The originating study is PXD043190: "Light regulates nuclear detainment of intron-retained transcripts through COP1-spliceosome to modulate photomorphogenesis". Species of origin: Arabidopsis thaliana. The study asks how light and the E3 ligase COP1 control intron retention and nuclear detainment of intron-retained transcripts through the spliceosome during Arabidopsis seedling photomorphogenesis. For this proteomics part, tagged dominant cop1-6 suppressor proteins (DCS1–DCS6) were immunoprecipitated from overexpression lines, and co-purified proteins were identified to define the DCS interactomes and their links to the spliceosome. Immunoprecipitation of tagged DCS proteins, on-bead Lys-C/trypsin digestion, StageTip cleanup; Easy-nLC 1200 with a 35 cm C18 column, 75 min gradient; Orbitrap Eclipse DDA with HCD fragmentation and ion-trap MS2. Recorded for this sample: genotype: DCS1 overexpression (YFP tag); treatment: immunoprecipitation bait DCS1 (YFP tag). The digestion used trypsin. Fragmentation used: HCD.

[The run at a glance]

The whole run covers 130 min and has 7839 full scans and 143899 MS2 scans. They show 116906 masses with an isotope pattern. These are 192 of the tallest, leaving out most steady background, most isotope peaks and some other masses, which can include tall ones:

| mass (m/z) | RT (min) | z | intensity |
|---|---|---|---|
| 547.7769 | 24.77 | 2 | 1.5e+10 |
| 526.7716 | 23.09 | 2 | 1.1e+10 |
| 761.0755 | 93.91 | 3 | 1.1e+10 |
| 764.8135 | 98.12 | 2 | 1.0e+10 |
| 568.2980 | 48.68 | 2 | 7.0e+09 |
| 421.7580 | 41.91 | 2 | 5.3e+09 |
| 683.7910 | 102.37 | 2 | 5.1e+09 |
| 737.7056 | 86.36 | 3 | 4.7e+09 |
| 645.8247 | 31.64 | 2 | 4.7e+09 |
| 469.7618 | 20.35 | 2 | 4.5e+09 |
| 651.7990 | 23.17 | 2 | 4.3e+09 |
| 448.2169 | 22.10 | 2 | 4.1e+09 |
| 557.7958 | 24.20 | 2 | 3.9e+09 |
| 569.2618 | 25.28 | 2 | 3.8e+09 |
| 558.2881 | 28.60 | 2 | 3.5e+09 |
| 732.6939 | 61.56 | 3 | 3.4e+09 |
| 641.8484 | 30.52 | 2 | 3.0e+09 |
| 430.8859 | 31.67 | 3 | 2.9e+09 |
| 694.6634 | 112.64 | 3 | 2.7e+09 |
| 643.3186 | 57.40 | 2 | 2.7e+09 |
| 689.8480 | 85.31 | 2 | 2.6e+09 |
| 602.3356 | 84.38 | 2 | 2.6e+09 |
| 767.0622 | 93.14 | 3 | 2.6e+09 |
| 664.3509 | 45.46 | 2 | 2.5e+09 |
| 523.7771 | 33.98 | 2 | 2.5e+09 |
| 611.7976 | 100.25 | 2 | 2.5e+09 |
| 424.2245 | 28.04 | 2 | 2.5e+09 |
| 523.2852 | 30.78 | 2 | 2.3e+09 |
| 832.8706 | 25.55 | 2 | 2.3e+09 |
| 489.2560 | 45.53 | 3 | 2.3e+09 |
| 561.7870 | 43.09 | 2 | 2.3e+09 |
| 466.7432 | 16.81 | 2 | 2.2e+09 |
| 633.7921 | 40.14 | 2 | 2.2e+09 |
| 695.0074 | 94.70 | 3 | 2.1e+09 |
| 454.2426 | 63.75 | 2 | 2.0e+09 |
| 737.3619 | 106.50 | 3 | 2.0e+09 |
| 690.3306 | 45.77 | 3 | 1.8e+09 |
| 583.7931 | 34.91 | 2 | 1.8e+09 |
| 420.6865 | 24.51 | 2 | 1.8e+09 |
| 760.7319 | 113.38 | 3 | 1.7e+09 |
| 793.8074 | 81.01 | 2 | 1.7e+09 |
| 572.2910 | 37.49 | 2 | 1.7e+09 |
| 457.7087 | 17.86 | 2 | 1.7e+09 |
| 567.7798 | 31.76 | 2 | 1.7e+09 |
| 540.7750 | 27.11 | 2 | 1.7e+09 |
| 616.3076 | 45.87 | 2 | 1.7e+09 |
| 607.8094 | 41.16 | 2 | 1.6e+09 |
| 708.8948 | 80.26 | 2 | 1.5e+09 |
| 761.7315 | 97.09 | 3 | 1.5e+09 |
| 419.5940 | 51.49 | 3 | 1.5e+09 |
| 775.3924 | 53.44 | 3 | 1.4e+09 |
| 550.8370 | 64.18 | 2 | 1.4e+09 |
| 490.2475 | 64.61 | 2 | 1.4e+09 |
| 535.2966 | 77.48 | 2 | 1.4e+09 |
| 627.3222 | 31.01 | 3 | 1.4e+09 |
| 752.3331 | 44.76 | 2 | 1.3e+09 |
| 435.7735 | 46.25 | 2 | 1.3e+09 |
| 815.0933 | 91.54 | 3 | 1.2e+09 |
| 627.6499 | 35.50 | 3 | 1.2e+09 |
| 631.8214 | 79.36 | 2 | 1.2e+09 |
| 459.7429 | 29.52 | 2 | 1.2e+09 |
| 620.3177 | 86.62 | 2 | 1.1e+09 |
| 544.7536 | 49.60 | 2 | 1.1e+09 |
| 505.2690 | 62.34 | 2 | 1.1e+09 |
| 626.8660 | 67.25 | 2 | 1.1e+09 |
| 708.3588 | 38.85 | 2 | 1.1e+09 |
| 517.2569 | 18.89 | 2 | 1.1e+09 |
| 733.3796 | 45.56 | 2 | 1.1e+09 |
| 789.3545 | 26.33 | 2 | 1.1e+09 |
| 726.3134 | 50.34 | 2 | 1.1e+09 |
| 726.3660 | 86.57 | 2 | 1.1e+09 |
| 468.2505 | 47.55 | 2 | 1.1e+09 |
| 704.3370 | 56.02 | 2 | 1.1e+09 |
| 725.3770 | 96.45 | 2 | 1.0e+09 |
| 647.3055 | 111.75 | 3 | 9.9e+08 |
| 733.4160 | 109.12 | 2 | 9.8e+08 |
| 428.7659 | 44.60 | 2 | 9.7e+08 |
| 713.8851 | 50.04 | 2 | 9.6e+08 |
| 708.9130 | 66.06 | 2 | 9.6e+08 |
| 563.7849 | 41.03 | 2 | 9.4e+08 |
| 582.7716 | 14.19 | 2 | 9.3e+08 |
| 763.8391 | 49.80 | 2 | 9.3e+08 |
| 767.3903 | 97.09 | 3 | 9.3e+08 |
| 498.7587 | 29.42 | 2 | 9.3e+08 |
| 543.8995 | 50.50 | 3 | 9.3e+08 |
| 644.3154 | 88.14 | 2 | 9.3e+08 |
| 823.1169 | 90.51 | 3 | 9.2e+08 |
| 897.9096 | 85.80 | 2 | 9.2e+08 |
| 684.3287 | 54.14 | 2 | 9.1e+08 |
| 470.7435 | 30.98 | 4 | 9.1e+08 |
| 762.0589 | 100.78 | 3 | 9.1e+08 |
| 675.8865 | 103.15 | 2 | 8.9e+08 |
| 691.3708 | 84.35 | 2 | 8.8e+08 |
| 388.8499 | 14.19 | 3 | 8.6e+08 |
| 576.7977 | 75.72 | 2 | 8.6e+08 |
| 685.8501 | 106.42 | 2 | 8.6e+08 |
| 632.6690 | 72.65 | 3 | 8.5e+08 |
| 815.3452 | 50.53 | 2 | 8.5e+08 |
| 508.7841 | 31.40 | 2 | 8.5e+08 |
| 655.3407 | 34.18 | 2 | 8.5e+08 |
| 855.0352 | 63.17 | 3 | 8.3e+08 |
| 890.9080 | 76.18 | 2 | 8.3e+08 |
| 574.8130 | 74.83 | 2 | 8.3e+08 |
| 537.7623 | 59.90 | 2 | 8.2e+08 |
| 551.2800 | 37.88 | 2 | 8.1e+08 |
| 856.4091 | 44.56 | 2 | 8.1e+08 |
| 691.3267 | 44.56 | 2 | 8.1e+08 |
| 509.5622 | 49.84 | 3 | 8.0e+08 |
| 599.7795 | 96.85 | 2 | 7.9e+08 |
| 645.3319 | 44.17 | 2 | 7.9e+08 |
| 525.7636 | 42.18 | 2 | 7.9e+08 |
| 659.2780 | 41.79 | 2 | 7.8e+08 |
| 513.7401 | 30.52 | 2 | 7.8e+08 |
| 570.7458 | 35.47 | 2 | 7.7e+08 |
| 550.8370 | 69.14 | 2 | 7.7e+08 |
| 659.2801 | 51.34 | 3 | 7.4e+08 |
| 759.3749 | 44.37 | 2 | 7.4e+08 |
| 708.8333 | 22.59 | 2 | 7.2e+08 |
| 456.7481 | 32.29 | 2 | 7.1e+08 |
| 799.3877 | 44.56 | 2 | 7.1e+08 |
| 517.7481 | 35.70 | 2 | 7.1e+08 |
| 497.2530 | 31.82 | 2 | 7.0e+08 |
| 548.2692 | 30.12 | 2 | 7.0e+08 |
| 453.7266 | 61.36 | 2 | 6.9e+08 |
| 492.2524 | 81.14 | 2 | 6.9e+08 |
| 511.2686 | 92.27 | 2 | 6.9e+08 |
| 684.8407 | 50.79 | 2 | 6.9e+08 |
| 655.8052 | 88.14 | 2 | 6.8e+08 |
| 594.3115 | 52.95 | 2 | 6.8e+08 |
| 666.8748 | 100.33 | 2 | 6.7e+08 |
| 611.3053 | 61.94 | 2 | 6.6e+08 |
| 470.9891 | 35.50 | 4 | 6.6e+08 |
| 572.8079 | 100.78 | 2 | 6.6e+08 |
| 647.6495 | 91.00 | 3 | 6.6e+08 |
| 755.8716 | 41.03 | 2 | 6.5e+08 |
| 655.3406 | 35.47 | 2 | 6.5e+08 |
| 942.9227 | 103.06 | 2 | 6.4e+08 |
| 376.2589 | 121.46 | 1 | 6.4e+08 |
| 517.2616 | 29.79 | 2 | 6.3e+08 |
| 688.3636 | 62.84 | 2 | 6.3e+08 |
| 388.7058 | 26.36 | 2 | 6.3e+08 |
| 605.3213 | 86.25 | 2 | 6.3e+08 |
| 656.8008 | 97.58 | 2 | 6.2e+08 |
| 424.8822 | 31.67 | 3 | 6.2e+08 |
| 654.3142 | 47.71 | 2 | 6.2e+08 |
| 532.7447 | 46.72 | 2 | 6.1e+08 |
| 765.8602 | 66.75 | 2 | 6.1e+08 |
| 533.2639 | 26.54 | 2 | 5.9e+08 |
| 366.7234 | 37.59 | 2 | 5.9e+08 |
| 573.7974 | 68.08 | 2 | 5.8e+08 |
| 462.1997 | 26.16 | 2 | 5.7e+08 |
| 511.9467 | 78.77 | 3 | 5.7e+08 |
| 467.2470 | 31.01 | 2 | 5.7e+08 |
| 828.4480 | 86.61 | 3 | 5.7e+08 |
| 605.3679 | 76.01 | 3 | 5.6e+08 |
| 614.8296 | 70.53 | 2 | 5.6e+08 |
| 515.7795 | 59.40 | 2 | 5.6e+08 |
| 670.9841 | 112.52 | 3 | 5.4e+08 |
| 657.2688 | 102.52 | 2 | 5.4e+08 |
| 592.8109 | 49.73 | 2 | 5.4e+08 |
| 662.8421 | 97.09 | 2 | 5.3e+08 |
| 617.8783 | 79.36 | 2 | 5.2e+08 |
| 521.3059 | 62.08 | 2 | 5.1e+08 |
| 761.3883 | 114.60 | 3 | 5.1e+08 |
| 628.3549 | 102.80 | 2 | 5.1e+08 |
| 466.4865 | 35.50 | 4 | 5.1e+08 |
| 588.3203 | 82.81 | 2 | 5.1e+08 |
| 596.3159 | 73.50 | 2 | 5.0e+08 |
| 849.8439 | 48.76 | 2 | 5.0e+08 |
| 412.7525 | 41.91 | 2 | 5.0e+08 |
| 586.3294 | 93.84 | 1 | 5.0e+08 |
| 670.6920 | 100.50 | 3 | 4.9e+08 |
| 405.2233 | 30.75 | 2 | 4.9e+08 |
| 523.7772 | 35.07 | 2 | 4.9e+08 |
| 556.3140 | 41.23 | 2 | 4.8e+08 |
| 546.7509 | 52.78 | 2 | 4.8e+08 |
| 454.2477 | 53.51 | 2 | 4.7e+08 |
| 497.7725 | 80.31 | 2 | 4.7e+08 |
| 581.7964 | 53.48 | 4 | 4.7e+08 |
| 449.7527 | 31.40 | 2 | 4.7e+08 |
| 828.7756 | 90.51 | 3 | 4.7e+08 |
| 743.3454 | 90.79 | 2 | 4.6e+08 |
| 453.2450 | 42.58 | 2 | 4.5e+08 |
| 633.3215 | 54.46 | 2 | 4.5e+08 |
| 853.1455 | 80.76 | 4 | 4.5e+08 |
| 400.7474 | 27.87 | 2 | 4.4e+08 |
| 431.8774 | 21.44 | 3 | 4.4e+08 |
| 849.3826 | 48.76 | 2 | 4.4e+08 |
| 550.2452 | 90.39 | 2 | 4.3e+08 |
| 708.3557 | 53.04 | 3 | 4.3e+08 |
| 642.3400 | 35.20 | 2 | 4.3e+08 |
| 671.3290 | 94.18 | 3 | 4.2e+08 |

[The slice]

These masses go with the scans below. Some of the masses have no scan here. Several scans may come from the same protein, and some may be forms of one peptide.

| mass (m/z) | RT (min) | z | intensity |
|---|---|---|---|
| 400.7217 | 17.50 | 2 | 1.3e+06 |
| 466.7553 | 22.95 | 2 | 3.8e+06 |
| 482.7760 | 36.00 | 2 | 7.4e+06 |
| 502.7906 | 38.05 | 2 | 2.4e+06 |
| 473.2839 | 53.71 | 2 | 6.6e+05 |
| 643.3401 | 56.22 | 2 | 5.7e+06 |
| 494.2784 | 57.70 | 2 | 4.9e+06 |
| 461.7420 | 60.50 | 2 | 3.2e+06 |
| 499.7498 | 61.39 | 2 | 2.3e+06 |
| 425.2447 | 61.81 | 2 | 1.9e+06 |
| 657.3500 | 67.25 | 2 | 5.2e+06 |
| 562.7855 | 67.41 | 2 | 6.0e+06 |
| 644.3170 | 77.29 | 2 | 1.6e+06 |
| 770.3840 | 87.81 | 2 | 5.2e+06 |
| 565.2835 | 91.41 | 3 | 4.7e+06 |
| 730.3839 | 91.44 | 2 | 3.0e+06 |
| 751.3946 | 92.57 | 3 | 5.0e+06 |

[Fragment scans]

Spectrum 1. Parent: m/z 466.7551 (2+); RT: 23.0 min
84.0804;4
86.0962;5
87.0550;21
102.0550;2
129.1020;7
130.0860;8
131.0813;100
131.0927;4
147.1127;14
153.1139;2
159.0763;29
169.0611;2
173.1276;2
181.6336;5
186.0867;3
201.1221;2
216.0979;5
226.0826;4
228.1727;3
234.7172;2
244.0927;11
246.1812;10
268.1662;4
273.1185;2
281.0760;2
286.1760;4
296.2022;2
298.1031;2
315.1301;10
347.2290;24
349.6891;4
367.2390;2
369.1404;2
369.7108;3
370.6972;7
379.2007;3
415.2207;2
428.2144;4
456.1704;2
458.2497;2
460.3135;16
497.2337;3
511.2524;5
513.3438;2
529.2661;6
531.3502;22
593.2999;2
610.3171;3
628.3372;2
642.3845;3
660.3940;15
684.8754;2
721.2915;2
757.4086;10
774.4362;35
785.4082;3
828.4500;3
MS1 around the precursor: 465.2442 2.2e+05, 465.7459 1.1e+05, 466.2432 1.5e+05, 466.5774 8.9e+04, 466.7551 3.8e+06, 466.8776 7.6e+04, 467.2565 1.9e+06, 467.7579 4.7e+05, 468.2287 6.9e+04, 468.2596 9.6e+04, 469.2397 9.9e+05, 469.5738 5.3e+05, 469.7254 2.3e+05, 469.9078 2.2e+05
Putative peptide: SANEALTVK (99%)
From: Long chain acyl-CoA synthetase 4 (LACS4, Q9T0A0)
Peak annotations:
84.08	K-NH3 immonium
86.10	L/I immonium
87.06	N immonium
102.06	E immonium
129.10	y1-H2O
130.09	y1-NH3
131.08	a2
147.11	y1
159.08	b2
173.13	TV-CO internal
186.09	AN internal
201.12	TV internal
216.10	NE-CO internal
226.08	NE-H2O internal
228.17	y2-H2O
244.09	NE internal
246.18	y2
268.17	ALT-H2O internal
273.12	b3
286.18	ALT internal
315.13	ANE internal
347.23	y3
415.22	EALT internal
428.21	NEAL internal
456.17	b5-NH3
460.31	y4
513.34	y5-H2O
531.35	y5
642.38	y6-H2O
660.39	y6
757.41	y7-NH3
774.44	y7
828.45	y8-NH3

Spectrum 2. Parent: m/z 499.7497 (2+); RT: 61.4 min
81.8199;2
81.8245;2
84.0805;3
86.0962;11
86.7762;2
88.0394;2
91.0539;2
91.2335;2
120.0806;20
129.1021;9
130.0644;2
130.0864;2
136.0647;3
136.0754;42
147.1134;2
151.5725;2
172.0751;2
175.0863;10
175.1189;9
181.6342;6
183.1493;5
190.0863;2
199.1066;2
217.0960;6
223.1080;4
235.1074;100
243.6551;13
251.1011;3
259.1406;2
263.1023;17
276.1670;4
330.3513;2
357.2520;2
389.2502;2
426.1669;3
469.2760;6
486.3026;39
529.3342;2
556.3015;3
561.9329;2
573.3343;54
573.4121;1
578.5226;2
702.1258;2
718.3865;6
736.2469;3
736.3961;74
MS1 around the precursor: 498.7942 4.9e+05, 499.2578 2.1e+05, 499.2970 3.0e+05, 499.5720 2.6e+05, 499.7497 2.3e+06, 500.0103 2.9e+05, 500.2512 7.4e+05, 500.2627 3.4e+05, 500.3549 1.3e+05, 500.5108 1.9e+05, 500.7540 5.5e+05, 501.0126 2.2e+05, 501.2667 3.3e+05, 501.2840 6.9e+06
Putative peptide: DFYSPITR (99%)
From: Heat shock 70 kDa protein 2 (HSP70-2, P22954) (or a close relative)
Peak annotations:
86.10	L/I immonium
88.04	a1
120.08	F immonium
136.08	Y immonium
175.12	y1
223.11	YS-CO internal
235.11	a2
243.66	y4²⁺
251.10	YS internal
259.14	y2-NH3
263.10	b2
276.17	y2
389.25	y3
426.17	b3
469.28	y4-NH3
486.30	y4
573.33	y5
718.39	y6-H2O
736.40	y6

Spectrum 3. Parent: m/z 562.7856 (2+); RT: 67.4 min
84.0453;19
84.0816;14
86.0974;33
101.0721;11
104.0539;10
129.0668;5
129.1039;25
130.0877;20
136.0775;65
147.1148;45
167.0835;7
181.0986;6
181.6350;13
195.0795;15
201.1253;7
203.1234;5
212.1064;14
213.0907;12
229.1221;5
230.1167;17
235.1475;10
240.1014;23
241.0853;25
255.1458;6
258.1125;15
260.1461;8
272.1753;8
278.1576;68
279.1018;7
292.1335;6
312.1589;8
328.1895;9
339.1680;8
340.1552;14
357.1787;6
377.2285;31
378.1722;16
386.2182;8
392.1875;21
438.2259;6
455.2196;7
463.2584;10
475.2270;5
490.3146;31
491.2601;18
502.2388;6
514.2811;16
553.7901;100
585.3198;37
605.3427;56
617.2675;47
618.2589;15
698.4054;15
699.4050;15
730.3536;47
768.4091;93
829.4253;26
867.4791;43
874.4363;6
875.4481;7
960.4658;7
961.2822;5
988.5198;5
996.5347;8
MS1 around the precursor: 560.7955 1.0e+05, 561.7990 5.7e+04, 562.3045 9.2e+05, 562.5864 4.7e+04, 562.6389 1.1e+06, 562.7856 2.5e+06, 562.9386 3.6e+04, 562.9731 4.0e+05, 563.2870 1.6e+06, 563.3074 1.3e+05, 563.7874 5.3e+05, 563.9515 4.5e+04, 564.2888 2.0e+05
Putative peptide: QEVYDIVMK (99%)
From: Long chain acyl-CoA synthetase 4 (LACS4, Q9T0A0)
Peak annotations:
84.05	E-H2O immonium
84.08	K-NH3 immonium
86.10	L/I immonium
101.07	a1
104.05	M immonium
129.10	y1-H2O
130.09	y1-NH3
136.08	Y immonium
147.11	y1
201.13	EV-CO internal
229.12	EV internal
230.12	a2
240.10	b2-H2O
241.09	b2-NH3
258.11	b2
260.15	y2-H2O
278.16	y2
279.10	YD internal
328.19	DIV internal
339.17	b3-H2O
340.16	b3-NH3
357.18	b3
377.23	y3
378.17	VYD internal
392.19	EVY internal
490.31	y4
491.26	VYDI internal
502.24	b4-H2O
553.79	prec-H2O²⁺
605.34	y5
617.27	b5-H2O
730.35	b6-H2O
768.41	y6
829.43	b7-H2O
867.48	y7
960.47	b8-H2O

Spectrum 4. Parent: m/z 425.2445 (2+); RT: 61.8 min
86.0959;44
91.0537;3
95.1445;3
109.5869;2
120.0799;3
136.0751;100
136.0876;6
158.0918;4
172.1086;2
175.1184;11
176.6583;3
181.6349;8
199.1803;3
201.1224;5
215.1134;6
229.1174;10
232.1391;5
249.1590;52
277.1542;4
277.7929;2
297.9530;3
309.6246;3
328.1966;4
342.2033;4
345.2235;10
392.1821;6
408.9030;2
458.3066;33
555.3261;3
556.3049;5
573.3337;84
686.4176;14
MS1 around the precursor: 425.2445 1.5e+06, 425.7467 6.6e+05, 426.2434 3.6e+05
Putative peptide: YIDLIGR (99%)
From: hypothetical protein (AT9943_LOCUS16536, A0A7G2F559)
Peak annotations:
86.10	L/I immonium
136.08	Y immonium
158.09	y1-NH3
175.12	y1
201.12	ID-CO internal
215.11	y2-NH3
229.12	ID internal
232.14	y2
249.16	a2
277.15	b2
328.20	y3-NH3
342.20	IDL internal
345.22	y3
392.18	b3
458.31	y4
555.33	y5-H2O
556.30	y5-NH3
573.33	y5
686.42	y6

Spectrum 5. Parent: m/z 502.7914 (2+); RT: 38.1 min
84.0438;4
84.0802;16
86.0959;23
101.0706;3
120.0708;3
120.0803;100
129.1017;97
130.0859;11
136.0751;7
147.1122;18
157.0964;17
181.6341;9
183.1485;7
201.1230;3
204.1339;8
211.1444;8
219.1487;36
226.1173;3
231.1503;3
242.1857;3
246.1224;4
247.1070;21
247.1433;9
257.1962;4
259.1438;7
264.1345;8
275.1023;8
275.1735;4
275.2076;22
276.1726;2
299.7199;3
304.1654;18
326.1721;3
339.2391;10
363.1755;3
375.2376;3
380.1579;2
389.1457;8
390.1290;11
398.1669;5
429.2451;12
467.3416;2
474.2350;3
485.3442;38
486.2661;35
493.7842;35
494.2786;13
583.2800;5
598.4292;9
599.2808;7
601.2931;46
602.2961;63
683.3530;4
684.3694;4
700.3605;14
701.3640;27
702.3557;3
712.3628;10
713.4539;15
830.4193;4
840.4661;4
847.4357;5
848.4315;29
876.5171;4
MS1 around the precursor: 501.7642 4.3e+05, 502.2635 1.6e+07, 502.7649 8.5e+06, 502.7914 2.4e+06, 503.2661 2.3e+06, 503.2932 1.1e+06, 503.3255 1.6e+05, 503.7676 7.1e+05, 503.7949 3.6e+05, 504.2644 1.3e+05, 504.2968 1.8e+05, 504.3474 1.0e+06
Putative peptide: QYDLPIKK (99%)
From: Long chain acyl-CoA synthetase 4 (LACS4, Q9T0A0)
Peak annotations:
84.04	Q-NH3 immonium
84.08	K-NH3 immonium
86.10	L/I immonium
101.07	a1
129.10	y1-H2O
130.09	y1-NH3
136.08	Y immonium
147.11	y1
257.20	y2-H2O
264.13	a2
275.10	b2-NH3
275.21	y2
299.72	y5²⁺
326.17	DLP internal
339.24	PIK internal
389.15	b3-H2O
390.13	b3-NH3
485.34	y4
493.78	prec-H2O²⁺
494.28	prec-NH3²⁺
598.43	y5
599.28	b5-H2O
712.36	b6-H2O
713.45	y6
840.47	b7-H2O
876.52	y7

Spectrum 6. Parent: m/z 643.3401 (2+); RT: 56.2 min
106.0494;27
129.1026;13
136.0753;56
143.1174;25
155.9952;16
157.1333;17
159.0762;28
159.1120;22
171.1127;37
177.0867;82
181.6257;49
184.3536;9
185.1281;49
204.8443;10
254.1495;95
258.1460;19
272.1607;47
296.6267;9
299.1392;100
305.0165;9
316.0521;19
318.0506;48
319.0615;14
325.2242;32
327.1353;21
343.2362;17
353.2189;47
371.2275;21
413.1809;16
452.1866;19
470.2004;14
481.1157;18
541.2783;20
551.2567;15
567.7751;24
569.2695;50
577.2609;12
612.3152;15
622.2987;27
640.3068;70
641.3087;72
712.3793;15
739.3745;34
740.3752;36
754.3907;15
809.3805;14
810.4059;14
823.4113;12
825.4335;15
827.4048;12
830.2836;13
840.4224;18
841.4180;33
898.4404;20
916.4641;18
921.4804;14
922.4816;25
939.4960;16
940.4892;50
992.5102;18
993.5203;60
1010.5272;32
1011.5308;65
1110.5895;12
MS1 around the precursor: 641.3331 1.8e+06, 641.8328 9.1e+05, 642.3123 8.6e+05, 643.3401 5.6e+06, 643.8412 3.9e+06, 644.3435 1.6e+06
Putative peptide: LASVPSGGGGGVAVAS (99%)
From: Large ribosomal subunit protein P2z (RPP2A, P51407) (or a close relative)
Peak annotations:
106.05	y1
157.13	a2
159.08	y2-H2O
177.09	y2
185.13	b2
254.15	b3-H2O
258.15	y3-H2O
272.16	b3
343.24	a4
353.22	b4-H2O
371.23	b4
413.18	PSGGGG internal
840.42	b11
921.48	b12-H2O
939.50	b12
992.51	b13-H2O
1010.53	b13

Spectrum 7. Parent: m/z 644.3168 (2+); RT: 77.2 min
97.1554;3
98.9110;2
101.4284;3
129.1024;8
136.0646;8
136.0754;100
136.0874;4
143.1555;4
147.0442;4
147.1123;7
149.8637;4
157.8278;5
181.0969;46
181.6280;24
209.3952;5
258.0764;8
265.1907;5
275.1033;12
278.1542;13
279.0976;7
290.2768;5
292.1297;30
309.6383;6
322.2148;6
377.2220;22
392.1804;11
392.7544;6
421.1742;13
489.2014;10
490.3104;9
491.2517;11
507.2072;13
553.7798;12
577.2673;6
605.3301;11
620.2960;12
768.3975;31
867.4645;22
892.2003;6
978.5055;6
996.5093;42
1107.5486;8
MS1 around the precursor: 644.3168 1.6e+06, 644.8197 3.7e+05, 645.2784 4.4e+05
Against scan 3, the neutral mass is about 163.06 Da heavier. Recurring here: scan 3's y1, y2, y3, y4, y5, y6 and y7. Moved by the same mass: scan 3's b2 to 421.17 (b3 here).
Putative peptide: YQEVYDIVMK (99%)
From: Long chain acyl-CoA synthetase 4 (LACS4, Q9T0A0)
Peak annotations:
129.10	y1-H2O
136.08	Y immonium
147.11	y1
275.10	b2-NH3
278.15	y2
279.10	YD internal
292.13	b2
377.22	y3
392.18	EVY internal
421.17	b3
490.31	y4
491.25	VYDI internal
507.21	EVYD internal
553.78	y9-H2O²⁺
605.33	y5
768.40	y6
867.46	y7
978.51	y8-H2O
996.51	y8
1107.55	y9-NH3

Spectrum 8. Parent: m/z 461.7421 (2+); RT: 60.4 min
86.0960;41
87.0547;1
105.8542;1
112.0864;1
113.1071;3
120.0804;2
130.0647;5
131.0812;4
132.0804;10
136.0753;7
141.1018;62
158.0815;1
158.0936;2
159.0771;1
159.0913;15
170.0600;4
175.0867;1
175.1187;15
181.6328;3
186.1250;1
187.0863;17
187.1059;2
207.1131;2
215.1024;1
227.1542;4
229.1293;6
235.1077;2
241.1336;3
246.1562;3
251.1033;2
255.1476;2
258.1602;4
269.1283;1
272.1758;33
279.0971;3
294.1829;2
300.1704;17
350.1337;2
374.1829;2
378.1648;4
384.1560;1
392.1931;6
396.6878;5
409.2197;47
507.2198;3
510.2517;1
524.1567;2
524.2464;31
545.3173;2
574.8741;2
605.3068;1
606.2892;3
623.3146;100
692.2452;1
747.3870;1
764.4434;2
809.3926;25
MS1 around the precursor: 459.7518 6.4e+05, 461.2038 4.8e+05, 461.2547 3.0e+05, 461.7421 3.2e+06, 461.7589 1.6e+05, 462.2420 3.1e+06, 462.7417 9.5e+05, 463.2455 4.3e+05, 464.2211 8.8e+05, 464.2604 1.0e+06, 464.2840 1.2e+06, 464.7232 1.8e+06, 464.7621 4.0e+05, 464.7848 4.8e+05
Putative peptide: LWVDYAR (99%)
From: Protein RETICULATA-RELATED 4, chloroplastic (RER4, Q94CJ5)
Peak annotations:
86.10	L/I immonium
112.09	R-NH3 immonium
136.08	Y immonium
158.09	y1-NH3
159.09	W immonium
175.12	y1
187.11	VD-CO internal
207.11	YA-CO internal
215.10	VD internal
229.13	y2-NH3
235.11	YA internal
246.16	y2
251.10	DY-CO internal
272.18	a2
279.10	DY internal
300.17	b2
350.13	DYA internal
378.16	VDY internal
392.19	y3-NH3
396.69	y6-NH3²⁺
409.22	y3
507.22	y4-NH3
524.25	y4
605.31	y5-H2O
606.29	y5-NH3
623.31	y5
809.39	y6

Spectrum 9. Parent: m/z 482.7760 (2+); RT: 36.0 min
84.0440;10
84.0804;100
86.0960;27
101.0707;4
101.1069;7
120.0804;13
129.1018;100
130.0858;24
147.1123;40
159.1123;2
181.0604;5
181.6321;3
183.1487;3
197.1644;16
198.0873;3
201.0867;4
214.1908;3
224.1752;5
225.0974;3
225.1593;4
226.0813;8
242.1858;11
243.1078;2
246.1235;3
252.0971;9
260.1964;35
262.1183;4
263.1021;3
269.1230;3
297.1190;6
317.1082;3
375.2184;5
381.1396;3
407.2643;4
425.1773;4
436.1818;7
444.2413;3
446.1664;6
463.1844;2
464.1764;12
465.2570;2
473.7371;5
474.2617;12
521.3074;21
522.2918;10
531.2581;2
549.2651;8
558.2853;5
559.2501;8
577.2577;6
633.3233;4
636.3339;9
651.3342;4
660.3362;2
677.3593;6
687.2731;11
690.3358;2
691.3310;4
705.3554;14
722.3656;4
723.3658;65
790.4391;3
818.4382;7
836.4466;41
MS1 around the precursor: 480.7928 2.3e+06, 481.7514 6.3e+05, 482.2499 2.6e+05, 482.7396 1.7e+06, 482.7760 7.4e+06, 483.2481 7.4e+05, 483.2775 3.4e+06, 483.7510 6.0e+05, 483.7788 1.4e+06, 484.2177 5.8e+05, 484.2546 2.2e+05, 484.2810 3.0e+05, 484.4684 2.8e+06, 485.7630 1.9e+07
Putative peptide: KLSDGGFLK (99%)
From: Long chain acyl-CoA synthetase 4 (LACS4, Q9T0A0)
Peak annotations:
84.08	K-NH3 immonium
86.10	L/I immonium
101.11	a1
120.08	F immonium
129.10	y1-H2O
130.09	y1-NH3
147.11	y1
214.19	a2
224.18	b2-H2O
225.16	b2-NH3
242.19	b2
260.20	y2
262.12	GGF internal
317.11	SDGG internal
407.26	y3
444.24	b4
474.26	prec-NH3²⁺
521.31	y5
558.29	b6
636.33	y6
677.36	a7
705.36	b7
723.37	y7
790.44	a8
818.44	b8
836.45	y8

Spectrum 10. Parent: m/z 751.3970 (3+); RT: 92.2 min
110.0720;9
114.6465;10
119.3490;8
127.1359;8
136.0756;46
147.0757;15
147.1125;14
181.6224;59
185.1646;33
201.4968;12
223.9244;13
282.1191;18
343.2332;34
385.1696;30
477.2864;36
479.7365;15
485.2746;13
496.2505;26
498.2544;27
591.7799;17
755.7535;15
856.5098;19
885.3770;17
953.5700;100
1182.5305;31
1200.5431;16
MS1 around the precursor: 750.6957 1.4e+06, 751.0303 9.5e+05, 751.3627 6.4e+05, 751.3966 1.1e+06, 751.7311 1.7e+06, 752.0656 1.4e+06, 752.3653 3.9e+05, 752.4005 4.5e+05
Putative peptide: GSHITPVDEYTVPTGEILPVK (90%)
From: hypothetical protein (AT9943_LOCUS11343, A0A7G2EMF1)
Peak annotations:
110.07	H immonium
136.08	Y immonium
147.11	y1
282.12	b3
343.23	y3
385.17	PTGE internal
477.29	y9²⁺
496.25	b5
498.25	PTGEI internal
856.51	y8
953.57	y9
1182.53	b11-H2O
1200.54	b11

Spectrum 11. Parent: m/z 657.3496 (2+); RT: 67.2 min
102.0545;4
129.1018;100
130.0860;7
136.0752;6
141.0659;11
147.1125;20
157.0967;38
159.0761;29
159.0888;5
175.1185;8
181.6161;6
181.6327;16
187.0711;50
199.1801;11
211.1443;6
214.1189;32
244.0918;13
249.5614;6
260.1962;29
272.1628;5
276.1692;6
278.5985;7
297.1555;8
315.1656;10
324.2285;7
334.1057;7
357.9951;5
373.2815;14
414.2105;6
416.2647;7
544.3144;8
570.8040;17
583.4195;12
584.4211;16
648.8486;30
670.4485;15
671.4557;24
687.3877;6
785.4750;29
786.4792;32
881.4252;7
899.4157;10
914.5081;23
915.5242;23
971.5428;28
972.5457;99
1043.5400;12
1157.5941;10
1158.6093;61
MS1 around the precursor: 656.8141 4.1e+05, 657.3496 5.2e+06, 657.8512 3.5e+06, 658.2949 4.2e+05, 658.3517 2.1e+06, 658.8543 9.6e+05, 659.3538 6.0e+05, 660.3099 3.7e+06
Putative peptide: GVGEGEDSPLLLK (99%)
From: hypothetical protein (AT9943_LOCUS16536, A0A7G2F559)
Peak annotations:
102.05	E immonium
129.10	a2
130.09	y1-NH3
147.11	y1
157.10	b2
159.08	GE-CO internal
187.07	GE internal
211.14	PL internal
214.12	b3
244.09	GEG internal
260.20	y2
324.23	PLL internal
373.28	y3
583.42	y5
648.85	prec-NH3²⁺
670.45	y6
785.48	y7
914.51	y8
971.54	y9
1157.59	y11

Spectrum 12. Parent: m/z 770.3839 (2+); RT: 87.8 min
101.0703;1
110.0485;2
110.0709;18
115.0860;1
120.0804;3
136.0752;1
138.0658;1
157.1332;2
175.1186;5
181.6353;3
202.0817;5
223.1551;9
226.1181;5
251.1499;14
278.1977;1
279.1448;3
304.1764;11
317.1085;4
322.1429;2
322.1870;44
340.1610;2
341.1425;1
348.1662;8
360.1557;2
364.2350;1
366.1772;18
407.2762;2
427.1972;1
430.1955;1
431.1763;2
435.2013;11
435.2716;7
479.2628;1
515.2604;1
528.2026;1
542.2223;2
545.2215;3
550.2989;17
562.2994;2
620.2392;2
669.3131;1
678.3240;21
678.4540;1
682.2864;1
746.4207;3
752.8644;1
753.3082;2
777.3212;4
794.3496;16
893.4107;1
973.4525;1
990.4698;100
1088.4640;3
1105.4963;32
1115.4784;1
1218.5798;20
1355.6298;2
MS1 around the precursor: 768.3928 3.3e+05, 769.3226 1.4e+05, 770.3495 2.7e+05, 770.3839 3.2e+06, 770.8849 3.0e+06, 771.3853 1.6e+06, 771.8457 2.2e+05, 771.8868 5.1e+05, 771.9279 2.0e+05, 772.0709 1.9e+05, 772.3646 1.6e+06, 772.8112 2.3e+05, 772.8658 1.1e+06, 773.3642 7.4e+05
Putative peptide: AIHLDPVPFDMER (99%)
From: Long chain acyl-CoA synthetase 4 (LACS4, Q9T0A0)
Peak annotations:
110.07	H immonium
120.08	F immonium
157.13	a2
175.12	y1
223.16	IH-CO internal
251.15	IH internal
304.18	b3-H2O
322.19	b3
360.16	PFD internal
364.24	IHL internal
366.18	HLD internal
407.28	a4
435.20	y3
435.27	b4
479.26	IHLD internal
550.30	b5
620.24	PFDME internal
669.31	y11-H2O²⁺
678.32	y11²⁺
746.42	b7
777.32	y6-NH3
794.35	y6
893.41	y7
973.45	y8-NH3
990.47	y8
1088.46	y9-NH3
1105.50	y9
1218.58	y10
1355.63	y11

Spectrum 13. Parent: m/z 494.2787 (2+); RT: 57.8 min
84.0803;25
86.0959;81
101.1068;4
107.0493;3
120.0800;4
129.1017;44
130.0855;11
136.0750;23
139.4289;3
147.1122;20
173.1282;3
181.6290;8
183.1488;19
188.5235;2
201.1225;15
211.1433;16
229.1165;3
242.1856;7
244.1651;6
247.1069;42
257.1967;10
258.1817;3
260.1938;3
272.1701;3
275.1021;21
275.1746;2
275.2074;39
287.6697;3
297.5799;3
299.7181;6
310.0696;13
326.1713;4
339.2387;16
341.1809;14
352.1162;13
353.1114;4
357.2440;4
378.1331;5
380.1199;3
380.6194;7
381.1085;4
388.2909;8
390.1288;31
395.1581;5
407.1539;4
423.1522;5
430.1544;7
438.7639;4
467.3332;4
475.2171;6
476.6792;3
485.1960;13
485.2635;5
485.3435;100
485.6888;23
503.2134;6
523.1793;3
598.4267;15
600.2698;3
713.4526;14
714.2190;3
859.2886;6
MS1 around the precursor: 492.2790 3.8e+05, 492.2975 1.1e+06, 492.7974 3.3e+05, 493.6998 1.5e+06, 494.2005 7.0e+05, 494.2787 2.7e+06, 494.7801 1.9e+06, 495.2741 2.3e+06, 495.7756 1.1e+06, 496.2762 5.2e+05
Compared with scan 5, this peptide measures about 17.03 Da lighter. The peaks in common include scan 5's y1, y2, y4, y5, y5²⁺ and y6.
Putative peptide: (-17.03)-QYDLPIKK (99%)
From: Long chain acyl-CoA synthetase 4 (LACS4, Q9T0A0)
Peak annotations:
84.08	K-NH3 immonium
86.10	L/I immonium
101.11	K immonium
129.10	y1-H2O
130.09	y1-NH3
136.08	Y immonium
147.11	y1
183.15	LP-CO internal
201.12	DL-CO internal
211.14	LP internal
229.12	DL internal
242.19	IK internal
247.11	a2
257.20	y2-H2O
258.18	y2-NH3
275.10	b2
275.21	y2
299.72	y5²⁺
326.17	DLP internal
339.24	PIK internal
388.29	y3
390.13	b3
438.76	y7²⁺
467.33	y4-H2O
475.22	a4
485.34	y4
503.21	b4
598.43	y5
600.27	b5
713.45	y6

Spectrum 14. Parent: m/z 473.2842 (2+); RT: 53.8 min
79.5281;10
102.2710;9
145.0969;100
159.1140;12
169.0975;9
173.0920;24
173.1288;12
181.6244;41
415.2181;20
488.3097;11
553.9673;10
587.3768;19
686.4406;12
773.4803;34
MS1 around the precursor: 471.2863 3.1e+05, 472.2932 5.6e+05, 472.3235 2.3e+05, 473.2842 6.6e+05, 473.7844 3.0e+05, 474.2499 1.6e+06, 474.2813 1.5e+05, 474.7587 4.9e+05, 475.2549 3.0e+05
Putative peptide: TASVVELVK (99%)
From: Protein DJ-1 homolog D (DJ1D, Q9M8R4)
Peak annotations:
145.10	a2
173.09	b2
415.22	SVVE internal
488.31	y4
587.38	y5
686.44	y6
773.48	y7

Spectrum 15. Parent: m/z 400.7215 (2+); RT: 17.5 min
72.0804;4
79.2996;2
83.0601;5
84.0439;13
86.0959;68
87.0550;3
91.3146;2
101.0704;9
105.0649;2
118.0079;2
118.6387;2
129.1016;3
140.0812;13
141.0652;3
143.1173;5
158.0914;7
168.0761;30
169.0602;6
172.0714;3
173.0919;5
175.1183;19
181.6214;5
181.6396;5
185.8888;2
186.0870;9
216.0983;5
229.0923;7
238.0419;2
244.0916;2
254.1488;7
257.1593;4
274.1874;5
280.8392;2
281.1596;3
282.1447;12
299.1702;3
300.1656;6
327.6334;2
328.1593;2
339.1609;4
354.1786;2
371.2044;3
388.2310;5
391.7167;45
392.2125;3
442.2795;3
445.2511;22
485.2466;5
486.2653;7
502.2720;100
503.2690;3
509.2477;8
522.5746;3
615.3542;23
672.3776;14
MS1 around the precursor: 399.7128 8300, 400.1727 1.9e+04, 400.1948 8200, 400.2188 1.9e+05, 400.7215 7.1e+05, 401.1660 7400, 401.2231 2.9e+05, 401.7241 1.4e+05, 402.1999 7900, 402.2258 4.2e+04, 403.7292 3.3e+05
Putative peptide: QGLGGNVR (99%)
From: Long chain acyl-CoA synthetase 4 (LACS4, Q9T0A0) (or a close relative)
Peak annotations:
72.08	V immonium
84.04	Q-NH3 immonium
86.10	L/I immonium
87.06	N immonium
101.07	a1
158.09	a2
168.08	b2-H2O
169.06	b2-NH3
172.07	GN internal
175.12	y1
186.09	b2
229.09	GGN internal
257.16	y2-NH3
274.19	y2
281.16	b3-H2O
282.14	b3-NH3
299.17	b3
328.16	GGNV internal
339.16	b4-NH3
371.20	y3-NH3
388.23	y3
391.72	prec-H2O²⁺
392.21	prec-NH3²⁺
445.25	y4
485.25	y5-NH3
502.27	y5
509.25	b6-H2O
615.35	y6
672.38	y7

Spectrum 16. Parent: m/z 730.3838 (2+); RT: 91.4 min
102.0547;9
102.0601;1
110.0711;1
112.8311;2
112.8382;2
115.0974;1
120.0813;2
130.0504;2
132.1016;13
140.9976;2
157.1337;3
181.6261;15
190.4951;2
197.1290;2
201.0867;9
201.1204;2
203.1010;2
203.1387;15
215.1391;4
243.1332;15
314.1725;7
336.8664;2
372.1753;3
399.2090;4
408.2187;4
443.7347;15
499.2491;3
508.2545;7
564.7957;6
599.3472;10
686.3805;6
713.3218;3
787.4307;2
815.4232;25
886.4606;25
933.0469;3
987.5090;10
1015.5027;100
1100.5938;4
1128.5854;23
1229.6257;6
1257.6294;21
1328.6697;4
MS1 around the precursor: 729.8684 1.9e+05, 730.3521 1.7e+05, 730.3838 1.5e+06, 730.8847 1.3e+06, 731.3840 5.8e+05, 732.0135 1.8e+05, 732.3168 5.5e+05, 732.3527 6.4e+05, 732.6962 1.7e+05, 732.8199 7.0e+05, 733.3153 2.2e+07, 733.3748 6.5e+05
Putative peptide: RLESLSEAELEAL (99%)
From: hypothetical protein (AT9943_LOCUS11343, A0A7G2EMF1)
Peak annotations:
102.05	E immonium
132.10	y1
201.09	EA internal
203.14	y2
215.14	LE-CO internal
243.13	LE internal
314.17	y3-H2O
372.18	ELE internal
399.21	b7-H2O²⁺
408.22	b7²⁺
443.73	b8²⁺
499.25	b9-H2O²⁺
508.25	b9²⁺
564.80	b10²⁺
599.35	b5
686.38	b6
787.43	a7
815.42	b7
886.46	b8
987.51	a9
1015.50	b9
1100.59	a10
1128.59	b10
1229.63	a11
1257.63	b11
1328.67	b12

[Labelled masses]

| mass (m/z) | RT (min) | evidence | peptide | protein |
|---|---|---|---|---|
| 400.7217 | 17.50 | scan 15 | QGLGGNVR | LACS4 (or a close relative) |
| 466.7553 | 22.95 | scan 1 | SANEALTVK | LACS4 |
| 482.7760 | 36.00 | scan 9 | KLSDGGFLK | LACS4 |
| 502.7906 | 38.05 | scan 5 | QYDLPIKK | LACS4 |
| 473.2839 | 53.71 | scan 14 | TASVVELVK | DJ1D |
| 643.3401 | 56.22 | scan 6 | LASVPSGGGGGVAVAS | RPP2A (or a close relative) |
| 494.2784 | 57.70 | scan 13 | (-17.03)-QYDLPIKK | LACS4 |
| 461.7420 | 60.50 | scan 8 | LWVDYAR | RER4 |
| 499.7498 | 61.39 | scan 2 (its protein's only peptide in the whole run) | DFYSPITR | HSP70-2 (or a close relative) (rests on one peptide) |
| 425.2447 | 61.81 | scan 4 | YIDLIGR | hypothetical protein (A0A7G2F559) |
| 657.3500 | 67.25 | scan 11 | GVGEGEDSPLLLK | hypothetical protein (A0A7G2F559) |
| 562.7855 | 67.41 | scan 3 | QEVYDIVMK | LACS4 |
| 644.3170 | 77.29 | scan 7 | YQEVYDIVMK | LACS4 |
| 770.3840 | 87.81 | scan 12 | AIHLDPVPFDMER | LACS4 |
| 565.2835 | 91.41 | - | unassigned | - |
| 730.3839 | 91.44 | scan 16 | RLESLSEAELEAL | hypothetical protein (A0A7G2EMF1) |
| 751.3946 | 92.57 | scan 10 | GSHITPVDEYTVPTGEILPVK | hypothetical protein (A0A7G2EMF1) |

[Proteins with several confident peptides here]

- Scans 1, 3, 5, 7, 9, 12, 13 and 15: 7 peptides of Long chain acyl-CoA synthetase 4 (LACS4, Q9T0A0). These scans cover residues 82-91, 214-221, 261-269, 336-344, 382-389 and 617-629 of its 666 residues. 1 of the peptides could also come from a close relative.
- Scans 4 and 11: 2 peptides of hypothetical protein (AT9943_LOCUS16536, A0A7G2F559). These scans cover residues 201-213 and 390-396 of its 869 residues.
- Scans 10 and 16: 2 peptides of hypothetical protein (AT9943_LOCUS11343, A0A7G2EMF1). These scans cover residues 196-216 and 521-533 of its 545 residues.